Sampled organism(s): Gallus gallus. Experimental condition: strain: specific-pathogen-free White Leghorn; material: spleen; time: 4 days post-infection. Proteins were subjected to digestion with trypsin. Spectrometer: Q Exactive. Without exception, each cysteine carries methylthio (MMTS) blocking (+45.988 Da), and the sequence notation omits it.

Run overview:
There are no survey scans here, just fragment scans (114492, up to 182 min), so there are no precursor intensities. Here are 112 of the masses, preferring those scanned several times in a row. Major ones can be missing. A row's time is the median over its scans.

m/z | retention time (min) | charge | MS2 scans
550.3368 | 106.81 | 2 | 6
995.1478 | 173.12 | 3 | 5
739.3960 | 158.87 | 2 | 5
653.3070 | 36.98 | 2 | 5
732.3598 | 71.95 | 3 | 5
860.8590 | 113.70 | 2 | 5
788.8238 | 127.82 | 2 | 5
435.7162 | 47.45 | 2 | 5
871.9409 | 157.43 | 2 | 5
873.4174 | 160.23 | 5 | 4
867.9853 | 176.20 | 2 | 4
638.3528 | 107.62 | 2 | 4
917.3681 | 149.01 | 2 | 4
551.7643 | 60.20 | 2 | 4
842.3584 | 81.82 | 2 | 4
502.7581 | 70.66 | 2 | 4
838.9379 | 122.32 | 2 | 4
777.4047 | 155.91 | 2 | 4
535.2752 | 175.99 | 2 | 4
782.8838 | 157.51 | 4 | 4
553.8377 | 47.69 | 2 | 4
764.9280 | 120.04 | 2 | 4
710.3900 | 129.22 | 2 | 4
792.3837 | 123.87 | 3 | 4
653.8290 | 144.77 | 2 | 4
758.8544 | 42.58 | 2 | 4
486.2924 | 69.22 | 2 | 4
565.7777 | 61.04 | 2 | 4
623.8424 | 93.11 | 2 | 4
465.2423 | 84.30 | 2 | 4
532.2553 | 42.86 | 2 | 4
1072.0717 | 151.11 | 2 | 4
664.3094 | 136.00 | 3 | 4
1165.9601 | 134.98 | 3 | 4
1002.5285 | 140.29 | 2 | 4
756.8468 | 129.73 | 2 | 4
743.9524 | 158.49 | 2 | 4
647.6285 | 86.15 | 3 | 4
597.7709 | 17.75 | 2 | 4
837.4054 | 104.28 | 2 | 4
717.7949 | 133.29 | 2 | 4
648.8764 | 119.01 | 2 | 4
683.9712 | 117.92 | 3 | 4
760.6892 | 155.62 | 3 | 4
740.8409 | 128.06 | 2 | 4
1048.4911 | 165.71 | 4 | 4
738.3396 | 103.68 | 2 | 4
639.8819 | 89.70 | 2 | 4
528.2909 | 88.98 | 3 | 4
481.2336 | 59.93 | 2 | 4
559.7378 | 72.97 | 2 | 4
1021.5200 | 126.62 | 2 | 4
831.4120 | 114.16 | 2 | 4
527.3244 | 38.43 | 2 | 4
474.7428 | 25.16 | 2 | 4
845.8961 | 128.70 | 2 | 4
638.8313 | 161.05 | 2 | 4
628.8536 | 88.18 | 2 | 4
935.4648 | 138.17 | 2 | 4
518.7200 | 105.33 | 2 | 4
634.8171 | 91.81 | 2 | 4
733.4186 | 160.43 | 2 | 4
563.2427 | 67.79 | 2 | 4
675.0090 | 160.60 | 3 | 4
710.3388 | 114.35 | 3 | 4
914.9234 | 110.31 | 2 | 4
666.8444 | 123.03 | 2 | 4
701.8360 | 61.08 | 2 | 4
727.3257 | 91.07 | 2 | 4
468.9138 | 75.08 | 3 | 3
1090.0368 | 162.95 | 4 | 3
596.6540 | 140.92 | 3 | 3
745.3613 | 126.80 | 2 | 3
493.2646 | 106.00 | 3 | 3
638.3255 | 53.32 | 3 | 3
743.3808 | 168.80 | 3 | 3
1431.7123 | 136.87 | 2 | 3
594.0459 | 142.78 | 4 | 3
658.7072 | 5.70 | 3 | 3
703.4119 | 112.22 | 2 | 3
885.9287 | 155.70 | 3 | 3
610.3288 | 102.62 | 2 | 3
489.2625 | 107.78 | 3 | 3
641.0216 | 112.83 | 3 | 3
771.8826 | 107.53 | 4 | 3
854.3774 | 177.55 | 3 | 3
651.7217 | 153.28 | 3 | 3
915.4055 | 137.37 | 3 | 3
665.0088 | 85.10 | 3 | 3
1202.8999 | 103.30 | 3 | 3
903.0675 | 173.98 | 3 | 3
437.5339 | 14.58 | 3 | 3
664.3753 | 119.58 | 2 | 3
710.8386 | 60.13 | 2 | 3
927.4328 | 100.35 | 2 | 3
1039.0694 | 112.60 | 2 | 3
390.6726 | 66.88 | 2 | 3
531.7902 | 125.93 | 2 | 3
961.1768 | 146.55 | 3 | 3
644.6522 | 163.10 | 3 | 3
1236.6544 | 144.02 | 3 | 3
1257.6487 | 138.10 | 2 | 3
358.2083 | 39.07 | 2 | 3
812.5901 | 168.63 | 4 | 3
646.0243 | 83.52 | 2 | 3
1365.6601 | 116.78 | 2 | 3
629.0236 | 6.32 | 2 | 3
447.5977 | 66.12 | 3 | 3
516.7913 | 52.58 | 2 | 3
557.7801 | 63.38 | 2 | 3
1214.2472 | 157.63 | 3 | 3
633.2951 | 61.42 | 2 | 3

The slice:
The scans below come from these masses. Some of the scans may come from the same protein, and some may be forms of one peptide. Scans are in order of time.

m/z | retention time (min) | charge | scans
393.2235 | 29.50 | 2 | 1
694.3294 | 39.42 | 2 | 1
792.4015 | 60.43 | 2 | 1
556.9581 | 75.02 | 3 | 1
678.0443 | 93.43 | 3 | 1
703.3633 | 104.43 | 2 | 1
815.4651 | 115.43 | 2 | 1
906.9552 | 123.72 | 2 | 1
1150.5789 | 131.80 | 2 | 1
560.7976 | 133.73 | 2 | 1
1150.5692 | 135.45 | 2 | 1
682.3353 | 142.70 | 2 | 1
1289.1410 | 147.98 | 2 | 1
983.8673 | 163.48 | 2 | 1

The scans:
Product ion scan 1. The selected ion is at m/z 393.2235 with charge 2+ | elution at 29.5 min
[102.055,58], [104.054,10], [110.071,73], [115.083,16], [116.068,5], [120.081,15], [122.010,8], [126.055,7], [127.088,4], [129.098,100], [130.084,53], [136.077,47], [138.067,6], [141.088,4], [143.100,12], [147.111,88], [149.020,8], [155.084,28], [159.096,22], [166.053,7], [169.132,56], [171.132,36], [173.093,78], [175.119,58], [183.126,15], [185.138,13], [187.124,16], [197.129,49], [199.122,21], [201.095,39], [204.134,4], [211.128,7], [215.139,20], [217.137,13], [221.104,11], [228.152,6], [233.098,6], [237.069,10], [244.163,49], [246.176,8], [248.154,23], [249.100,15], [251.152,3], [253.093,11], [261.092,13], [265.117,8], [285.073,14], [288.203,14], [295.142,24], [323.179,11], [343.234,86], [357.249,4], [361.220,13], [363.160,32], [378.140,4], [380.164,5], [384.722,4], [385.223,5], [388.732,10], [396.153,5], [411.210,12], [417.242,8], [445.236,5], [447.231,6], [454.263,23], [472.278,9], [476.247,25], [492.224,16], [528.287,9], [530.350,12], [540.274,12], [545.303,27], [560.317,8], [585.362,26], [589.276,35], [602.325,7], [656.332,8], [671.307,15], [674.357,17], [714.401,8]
Candidate: AEIEPVK
Posterior probability: 0.99
Assignments:
mz,ion
102.055,immonium E
130.084,y1-NH3
147.111,y1
173.093,a2
246.176,y2
343.234,y3
454.263,y4-H2O
472.278,y4
540.274,b5
585.362,y5
714.401,y6

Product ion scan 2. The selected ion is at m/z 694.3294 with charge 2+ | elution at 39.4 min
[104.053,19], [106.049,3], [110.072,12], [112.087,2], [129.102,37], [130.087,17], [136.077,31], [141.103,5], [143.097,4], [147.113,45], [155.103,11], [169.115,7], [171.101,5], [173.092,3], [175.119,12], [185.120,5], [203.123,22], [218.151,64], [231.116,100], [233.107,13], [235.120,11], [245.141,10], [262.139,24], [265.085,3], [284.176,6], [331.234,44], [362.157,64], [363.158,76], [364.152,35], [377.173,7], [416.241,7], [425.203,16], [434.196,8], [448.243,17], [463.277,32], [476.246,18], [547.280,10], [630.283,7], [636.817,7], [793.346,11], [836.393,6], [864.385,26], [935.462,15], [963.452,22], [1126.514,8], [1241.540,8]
Candidate: DRGETAYAVYDK
Posterior probability: 0.99
Assignments:
mz,ion
112.087,immonium R-NH3
129.102,y1-H2O
130.087,y1-NH3
136.077,immonium Y
147.113,y1
262.139,y2
425.203,y3
630.283,b6
636.817,y11 2+
793.346,b7
836.393,a8
864.385,b8
935.462,a9
963.452,b9
1126.514,b10
1241.540,b11

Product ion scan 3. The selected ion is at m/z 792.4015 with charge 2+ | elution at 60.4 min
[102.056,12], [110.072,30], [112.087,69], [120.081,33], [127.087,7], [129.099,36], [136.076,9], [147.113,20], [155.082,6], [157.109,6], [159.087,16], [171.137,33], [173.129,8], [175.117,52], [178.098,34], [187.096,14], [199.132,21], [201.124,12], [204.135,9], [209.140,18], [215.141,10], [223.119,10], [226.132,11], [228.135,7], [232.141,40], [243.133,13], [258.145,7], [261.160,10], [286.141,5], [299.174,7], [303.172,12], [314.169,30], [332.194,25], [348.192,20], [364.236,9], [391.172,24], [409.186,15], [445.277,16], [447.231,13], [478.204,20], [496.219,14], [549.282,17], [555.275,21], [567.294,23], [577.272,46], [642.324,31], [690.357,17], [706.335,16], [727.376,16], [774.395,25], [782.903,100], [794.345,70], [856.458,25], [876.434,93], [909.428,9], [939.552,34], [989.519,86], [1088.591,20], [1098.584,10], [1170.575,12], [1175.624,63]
Candidate: no reliable match

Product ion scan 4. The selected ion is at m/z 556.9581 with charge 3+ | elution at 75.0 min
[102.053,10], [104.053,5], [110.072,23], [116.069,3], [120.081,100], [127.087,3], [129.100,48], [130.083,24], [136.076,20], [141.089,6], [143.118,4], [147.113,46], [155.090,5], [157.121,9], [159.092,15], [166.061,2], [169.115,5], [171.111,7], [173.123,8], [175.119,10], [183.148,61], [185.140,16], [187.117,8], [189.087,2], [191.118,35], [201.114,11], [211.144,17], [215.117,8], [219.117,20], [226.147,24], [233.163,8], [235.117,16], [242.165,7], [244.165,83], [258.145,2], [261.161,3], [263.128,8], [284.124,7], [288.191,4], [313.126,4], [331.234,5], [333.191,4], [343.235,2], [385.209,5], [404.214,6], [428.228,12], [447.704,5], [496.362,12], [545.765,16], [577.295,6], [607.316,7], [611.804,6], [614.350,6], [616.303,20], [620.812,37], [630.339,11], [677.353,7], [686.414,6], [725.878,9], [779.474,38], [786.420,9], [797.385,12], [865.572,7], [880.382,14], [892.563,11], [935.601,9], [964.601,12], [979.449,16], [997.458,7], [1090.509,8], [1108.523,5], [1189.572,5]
Candidate: FAPISGGDHTELTVPK
Posterior probability: 0.99
Assignments:
mz,ion
110.072,immonium H
120.081,immonium F
147.113,y1
191.118,a2
244.165,y2
258.145,int. ISG
343.235,y3
577.295,y11 2+
611.804,y12-H2O 2+
620.812,y12 2+
677.353,y13 2+
686.414,y6
725.878,y14 2+

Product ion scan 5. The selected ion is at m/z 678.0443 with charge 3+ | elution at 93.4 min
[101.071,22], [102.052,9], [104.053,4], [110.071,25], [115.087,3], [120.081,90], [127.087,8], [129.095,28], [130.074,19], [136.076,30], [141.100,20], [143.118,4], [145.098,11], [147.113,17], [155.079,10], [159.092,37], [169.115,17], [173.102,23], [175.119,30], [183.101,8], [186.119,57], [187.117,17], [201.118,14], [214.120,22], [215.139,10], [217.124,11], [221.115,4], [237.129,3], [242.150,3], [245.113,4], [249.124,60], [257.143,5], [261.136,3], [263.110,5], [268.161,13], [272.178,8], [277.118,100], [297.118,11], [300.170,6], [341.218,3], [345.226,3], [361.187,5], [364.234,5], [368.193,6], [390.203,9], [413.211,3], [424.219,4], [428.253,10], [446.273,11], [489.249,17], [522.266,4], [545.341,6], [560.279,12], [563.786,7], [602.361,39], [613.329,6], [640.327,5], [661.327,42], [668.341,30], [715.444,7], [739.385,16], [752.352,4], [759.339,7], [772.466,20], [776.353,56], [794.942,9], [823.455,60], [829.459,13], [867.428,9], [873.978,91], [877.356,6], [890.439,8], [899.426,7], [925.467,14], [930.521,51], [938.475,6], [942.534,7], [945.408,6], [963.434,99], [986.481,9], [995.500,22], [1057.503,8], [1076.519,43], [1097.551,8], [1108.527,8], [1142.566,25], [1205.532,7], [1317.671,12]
Candidate: ATLTGLRPGTEYGIGVTAVR
Posterior probability: 0.99
Assignments:
mz,ion
136.076,immonium Y
145.098,a2
155.079,b2-H2O
175.119,y1
345.226,y3
446.273,y4
545.341,y5
602.361,y6
715.444,y7
772.466,y8
794.942,y15 2+
823.455,y16 2+
873.978,y17 2+
930.521,y18 2+
1317.671,b13

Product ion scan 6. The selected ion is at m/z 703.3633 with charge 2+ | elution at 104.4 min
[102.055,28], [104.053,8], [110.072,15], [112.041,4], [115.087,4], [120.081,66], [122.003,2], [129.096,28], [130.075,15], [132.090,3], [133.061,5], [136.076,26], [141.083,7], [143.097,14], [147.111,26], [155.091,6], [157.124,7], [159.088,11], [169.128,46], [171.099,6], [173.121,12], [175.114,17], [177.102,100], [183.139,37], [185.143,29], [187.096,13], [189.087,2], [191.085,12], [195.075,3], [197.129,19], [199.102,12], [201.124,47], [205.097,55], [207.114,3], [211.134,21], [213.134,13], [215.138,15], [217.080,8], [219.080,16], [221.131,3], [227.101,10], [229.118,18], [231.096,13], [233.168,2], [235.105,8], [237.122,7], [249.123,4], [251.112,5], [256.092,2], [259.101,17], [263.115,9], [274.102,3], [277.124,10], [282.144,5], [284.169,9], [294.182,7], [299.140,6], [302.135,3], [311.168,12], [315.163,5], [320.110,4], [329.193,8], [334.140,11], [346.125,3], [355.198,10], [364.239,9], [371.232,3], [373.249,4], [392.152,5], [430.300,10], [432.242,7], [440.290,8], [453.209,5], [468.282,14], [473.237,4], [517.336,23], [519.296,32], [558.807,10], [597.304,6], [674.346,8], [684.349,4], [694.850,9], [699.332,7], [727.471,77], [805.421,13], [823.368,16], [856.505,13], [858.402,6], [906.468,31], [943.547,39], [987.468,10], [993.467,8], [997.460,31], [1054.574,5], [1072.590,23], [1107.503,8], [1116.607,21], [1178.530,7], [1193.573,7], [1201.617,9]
Candidate: GFEESEPISGILK
Posterior probability: 0.99
Assignments:
mz,ion
102.055,immonium E
120.081,immonium F
147.111,y1
177.102,a2
205.097,b2
334.140,b3
346.125,int. EES
355.198,int. PISG
364.239,y7 2+
371.232,int. ISGI
430.300,y4
468.282,int. PISGI
517.336,y5
694.850,parent-NH3 2+
727.471,y7
856.505,y8
943.547,y9
1054.574,y10-H2O
1072.590,y10
1201.617,y11

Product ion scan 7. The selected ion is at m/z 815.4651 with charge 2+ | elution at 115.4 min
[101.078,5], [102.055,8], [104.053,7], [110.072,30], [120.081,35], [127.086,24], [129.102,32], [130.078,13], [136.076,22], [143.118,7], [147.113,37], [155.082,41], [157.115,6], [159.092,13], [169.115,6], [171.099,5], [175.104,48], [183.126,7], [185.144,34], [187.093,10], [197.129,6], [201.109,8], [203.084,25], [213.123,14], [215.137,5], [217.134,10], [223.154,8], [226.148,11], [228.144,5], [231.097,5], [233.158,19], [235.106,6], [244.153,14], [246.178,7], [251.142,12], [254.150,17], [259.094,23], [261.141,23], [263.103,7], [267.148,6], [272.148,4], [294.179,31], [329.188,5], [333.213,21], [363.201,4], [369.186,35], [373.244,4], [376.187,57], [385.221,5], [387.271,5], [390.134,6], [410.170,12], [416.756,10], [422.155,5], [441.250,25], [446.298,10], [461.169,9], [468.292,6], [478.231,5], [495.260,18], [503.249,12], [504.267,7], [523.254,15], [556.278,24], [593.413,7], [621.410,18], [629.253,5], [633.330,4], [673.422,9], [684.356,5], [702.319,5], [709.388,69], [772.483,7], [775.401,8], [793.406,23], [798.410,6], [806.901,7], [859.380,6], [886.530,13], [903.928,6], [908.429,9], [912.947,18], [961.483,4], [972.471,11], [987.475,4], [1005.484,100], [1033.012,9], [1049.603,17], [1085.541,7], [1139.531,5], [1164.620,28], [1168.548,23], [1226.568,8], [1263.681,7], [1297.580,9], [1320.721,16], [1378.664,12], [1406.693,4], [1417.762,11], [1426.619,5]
Candidate: LVPGVDYNVNIISVK
Posterior probability: 0.99
Assignments:
mz,ion
129.102,y1-H2O
136.076,immonium Y
147.113,y1
246.178,y2
333.213,y3
446.298,y4
673.422,y6
709.388,y13 2+
772.483,y7
886.530,y8
1049.603,y9
1164.620,y10
1263.681,y11
1320.721,y12
1417.762,y13
Probable second peptide in the scan: AMEEYPDSCAVLVR (2+, m/z 814.86): b2 203.084, y3 387.271, b4 461.169, y7 793.406, y8 908.429, y9 1005.484, y10 1168.548, y11 1297.580, y12 1426.619

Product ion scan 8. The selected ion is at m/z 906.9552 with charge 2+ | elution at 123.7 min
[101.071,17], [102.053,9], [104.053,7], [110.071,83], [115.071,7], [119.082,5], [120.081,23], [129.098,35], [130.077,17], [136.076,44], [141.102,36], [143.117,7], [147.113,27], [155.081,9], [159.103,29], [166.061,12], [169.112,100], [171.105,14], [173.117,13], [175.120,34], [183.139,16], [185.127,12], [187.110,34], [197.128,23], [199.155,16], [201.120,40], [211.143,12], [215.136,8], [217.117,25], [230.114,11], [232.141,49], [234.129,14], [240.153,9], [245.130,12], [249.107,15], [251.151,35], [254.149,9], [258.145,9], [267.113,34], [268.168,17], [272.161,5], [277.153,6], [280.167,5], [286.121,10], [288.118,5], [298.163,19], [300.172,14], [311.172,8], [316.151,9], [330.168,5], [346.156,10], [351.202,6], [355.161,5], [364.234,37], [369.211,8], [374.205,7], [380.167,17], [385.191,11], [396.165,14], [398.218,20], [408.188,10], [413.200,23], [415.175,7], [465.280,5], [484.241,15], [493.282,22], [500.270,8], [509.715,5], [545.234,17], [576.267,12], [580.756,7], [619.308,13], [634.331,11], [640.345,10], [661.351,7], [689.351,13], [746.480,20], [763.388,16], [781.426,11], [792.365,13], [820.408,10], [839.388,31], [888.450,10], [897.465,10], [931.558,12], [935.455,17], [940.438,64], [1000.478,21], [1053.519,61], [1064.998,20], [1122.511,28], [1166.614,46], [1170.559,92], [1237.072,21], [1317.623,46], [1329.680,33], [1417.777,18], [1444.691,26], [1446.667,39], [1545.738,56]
Candidate: APVTDYLLTYESIDGR
Posterior probability: 0.99
Assignments:
mz,ion
136.076,immonium Y
141.102,a2
175.120,y1
232.141,y2
268.168,b3
316.151,int. VTD
330.168,int. ESI
351.202,b4-H2O
369.211,b4
413.200,int. PVTD
484.241,b5
576.267,int. PVTDY
689.351,int. PVTDYL
839.388,y7
940.438,y8
1053.519,y9
1166.614,y10
1329.680,y11
1444.691,y12
1545.738,y13
Probable second peptide in the scan: IIHEFPEYFPFGTGR (2+, m/z 905.45): b3 364.234, y6 634.331, b5 640.345, y10 1170.559, y11 1317.623, y12 1446.667

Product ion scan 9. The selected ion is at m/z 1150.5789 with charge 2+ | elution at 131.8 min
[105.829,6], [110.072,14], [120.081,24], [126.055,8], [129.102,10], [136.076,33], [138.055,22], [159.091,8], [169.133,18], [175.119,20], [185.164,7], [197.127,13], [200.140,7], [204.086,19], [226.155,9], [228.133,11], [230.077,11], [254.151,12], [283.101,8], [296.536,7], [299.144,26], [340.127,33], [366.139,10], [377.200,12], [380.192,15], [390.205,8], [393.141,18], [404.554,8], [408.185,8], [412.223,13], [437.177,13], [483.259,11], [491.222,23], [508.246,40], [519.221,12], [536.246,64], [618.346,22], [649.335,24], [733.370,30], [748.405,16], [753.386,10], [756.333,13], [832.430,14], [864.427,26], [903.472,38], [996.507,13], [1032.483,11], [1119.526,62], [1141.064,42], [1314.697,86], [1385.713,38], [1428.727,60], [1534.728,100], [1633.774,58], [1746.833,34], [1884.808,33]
Candidate: QGNGPVLVCAPSNIAVDQLTEK via the M+1 peak
Posterior probability: 0.85
Other possibilities: something unlisted, 0.15
Assignments:
mz,ion
129.102,y1-H2O
169.133,int. PV-CO
197.127,int. PV
200.140,int. NI-CO
228.133,int. NI
254.151,int. GPV
283.101,b3-NH3
340.127,b4-NH3
377.200,y3
437.177,b5-NH3
536.246,b6-NH3
618.346,y5
649.335,b7-NH3
733.370,y6
748.405,b8-NH3
832.430,y7
903.472,y8
1141.064,parent-H2O 2+
1314.697,y12
1385.713,y13
1534.728,y14
1633.774,y15
1746.833,y16

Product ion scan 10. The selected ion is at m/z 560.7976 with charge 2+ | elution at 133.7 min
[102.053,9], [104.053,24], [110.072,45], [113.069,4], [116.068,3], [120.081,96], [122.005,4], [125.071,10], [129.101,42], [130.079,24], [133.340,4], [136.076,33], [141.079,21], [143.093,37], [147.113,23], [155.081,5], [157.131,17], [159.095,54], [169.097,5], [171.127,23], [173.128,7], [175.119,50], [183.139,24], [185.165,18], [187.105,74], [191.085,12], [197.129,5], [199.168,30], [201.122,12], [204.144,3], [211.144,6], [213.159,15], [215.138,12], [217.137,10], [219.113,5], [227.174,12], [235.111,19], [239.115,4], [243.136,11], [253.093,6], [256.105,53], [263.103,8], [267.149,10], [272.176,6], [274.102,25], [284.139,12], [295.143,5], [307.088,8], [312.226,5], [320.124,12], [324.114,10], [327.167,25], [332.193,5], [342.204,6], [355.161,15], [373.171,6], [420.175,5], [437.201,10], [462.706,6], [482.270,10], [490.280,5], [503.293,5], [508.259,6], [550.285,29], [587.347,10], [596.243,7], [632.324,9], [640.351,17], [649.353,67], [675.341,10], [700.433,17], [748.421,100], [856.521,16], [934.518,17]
Candidate: ADSVVVLLCR
Posterior probability: 0.99
Assignments:
mz,ion
175.119,y1
274.102,b3
307.088,y2-NH3
312.226,int. VVL
324.114,y2
355.161,b4-H2O
373.171,b4
420.175,y3-NH3
437.201,y3
550.285,y4
632.324,y5-NH3
649.353,y5
748.421,y6
934.518,y8

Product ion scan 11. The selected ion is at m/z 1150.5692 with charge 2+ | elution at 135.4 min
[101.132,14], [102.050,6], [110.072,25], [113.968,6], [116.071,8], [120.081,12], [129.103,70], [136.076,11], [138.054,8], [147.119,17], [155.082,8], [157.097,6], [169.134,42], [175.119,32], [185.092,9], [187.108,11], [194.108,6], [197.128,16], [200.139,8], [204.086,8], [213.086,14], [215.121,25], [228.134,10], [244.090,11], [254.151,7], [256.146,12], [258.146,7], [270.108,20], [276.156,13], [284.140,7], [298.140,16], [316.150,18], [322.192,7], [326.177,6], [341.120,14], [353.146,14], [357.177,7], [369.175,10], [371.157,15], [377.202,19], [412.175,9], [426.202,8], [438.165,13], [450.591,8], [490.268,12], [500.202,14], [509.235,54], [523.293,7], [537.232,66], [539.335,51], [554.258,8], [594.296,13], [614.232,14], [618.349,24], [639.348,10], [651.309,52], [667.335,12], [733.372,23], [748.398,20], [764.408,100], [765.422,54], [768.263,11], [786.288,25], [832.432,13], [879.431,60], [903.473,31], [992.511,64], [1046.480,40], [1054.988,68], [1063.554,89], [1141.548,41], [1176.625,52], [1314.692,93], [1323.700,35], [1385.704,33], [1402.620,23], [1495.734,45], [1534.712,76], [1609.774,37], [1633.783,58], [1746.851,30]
Candidate: QGN(+0.98)GPVLVCAPSNIAVDQLTEK
Posterior probability: 0.90
Assignments:
mz,ion
129.103,y1-H2O
258.146,y2-H2O
270.108,int. N(+0.98)GP
276.156,y2
357.177,int. DQL
369.175,int. N(+0.98)GPV
377.202,y3
438.165,b5-NH3
537.232,b6-NH3
554.258,b6
618.349,y5
667.335,b7
733.372,y6
748.398,b8-H2O
832.432,y7
903.473,y8
1141.548,parent-H2O 2+
1314.692,y12
1385.704,y13
1534.712,y14
1633.783,y15
1746.851,y16

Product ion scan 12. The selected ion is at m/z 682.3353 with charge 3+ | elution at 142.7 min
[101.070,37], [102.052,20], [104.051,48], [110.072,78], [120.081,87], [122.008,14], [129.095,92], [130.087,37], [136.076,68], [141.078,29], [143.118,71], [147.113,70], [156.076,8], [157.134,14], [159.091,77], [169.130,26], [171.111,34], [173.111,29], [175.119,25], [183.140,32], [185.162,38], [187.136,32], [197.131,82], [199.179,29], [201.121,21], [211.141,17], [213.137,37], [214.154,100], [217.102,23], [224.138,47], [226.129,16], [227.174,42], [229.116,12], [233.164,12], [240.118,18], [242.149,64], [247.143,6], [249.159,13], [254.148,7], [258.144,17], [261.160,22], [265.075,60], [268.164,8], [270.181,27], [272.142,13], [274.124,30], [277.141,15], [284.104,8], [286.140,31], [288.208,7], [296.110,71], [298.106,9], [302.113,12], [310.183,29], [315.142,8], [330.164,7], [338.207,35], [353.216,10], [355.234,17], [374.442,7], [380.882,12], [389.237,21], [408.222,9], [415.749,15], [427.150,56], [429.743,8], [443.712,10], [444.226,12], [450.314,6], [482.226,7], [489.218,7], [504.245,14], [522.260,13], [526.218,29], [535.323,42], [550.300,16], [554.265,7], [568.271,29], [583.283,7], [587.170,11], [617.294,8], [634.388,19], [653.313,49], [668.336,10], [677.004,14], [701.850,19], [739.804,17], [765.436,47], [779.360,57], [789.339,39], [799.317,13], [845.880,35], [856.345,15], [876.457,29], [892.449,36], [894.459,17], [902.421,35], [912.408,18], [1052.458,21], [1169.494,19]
Candidate: QLILVGDHCQLGPVVMCK
Posterior probability: 0.99
Assignments:
mz,ion
101.070,a1
104.051,immonium M
110.072,immonium H
130.087,y1-NH3
147.113,y1
214.154,a2
224.138,b2-H2O
242.149,b2
254.148,int. GPV
268.164,int. LGP
270.181,int. LVG
296.110,y2
338.207,b3-NH3
353.216,int. GPVV
355.234,b3
427.150,y3
429.743,b8-H2O 2+
450.314,b4-H2O
504.245,b9-H2O 2+
526.218,y4
568.271,b10-H2O 2+
701.850,b13-H2O 2+
739.804,y13 2+
779.360,y7
789.339,y14 2+
845.880,y15 2+
892.449,y8
902.421,y16 2+
1169.494,y10

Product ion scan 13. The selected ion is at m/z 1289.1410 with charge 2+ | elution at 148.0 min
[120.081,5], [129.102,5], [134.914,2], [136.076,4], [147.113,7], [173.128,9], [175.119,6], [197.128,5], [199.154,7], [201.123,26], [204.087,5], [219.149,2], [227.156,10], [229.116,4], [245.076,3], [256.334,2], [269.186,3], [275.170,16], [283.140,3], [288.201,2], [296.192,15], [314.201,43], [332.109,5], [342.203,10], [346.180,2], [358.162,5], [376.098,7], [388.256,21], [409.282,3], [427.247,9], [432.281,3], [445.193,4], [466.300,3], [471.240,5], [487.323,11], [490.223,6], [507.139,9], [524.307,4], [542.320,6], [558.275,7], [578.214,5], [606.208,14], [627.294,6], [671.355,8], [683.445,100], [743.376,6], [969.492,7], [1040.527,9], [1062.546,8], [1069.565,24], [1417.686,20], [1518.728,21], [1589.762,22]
Candidate: SILIDESTQATEPECMVPVVLGAK via the M+1 peak
Posterior probability: 0.99
Assignments:
mz,ion
129.102,y1-H2O
147.113,y1
173.128,a2
197.128,int. VP
201.123,b2
229.116,int. ID
245.076,int. DE
275.170,y3
296.192,b3-H2O
314.201,b3
332.109,int. DES
342.203,int. LID
358.162,int. IDE
376.098,int. PEC
388.256,y4
409.282,b4-H2O
445.193,int. IDES
466.300,int. PVVLG
487.323,y5
507.139,int. PECM
524.307,b5-H2O
542.320,b5
606.208,int. PECMV
671.355,b6
683.445,y7
969.492,b9-H2O
1040.527,b10-H2O
1062.546,y10
1417.686,y13
1518.728,y14
1589.762,y15

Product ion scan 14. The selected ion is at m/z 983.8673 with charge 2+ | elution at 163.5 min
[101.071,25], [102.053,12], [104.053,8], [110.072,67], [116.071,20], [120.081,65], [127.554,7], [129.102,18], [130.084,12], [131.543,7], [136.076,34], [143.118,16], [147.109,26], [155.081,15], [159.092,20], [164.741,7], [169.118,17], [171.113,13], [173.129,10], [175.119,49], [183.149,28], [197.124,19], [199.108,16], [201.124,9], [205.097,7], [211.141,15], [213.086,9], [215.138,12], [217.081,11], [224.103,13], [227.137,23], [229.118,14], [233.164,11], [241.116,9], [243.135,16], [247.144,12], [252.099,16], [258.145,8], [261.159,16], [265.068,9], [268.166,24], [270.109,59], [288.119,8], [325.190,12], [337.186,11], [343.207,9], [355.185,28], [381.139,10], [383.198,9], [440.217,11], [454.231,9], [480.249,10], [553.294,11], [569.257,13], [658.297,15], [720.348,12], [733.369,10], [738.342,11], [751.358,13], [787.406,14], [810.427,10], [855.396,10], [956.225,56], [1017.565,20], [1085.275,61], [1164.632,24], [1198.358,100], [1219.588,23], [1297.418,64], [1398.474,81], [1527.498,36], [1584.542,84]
Candidate: DGPLGETVLECYNCGCR
Posterior probability: 0.99
Assignments:
mz,ion
136.076,immonium Y
143.118,int. LG-CO
155.081,int. GP
171.113,int. LG
173.129,int. TV-CO
175.119,y1
201.124,int. TV
215.138,int. LE-CO
243.135,int. LE
252.099,b3-H2O
268.166,int. GPL
270.109,b3
288.119,int. GET
381.139,y3
383.198,b4
440.217,b5
569.257,b6
751.358,b8-H2O
956.225,y7
1085.275,y8
1198.358,y9
1297.418,y10
1398.474,y11
1527.498,y12
1584.542,y13

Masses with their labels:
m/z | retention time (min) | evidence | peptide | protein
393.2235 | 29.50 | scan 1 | AEIEPVK | TNC
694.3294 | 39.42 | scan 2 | DRGETAYAVYDK | TNC
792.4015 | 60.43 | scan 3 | no label | -
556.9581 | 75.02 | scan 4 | FAPISGGDHTELTVPK | TNC
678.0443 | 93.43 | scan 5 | ATLTGLRPGTEYGIGVTAVR | TNC
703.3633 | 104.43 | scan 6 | GFEESEPISGILK | TNC
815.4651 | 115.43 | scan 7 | LVPGVDYNVNIISVK | TNC
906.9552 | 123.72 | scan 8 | APVTDYLLTYESIDGR | TNC
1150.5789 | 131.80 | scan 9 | QGNGPVLVCAPSNIAVDQLTEK via the M+1 peak | UPF1
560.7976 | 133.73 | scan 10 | ADSVVVLLCR | UPF1
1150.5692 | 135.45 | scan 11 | QGN(+0.98)GPVLVCAPSNIAVDQLTEK | UPF1
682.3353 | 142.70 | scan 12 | QLILVGDHCQLGPVVMCK | UPF1
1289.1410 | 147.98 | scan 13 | SILIDESTQATEPECMVPVVLGAK via the M+1 peak | UPF1
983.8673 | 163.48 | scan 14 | DGPLGETVLECYNCGCR | UPF1

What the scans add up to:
- Scans 1, 2, 4, 5, 6, 7 and 8: 7 peptides of Tenascin (TNC, P10039). These scans cover residues 79-85, 898-913, 921-940, 1376-1403, 1519-1534 and 1685-1696 of its 1808 residues.
- Scans 9, 10, 11, 12, 13 and 14: 5 peptides of ATP-dependent helicase RENT1 (UPF1, A0A8V1AHU8). These scans cover residues 172-188, 200-209, 514-535 and 634-675 of its 1120 residues.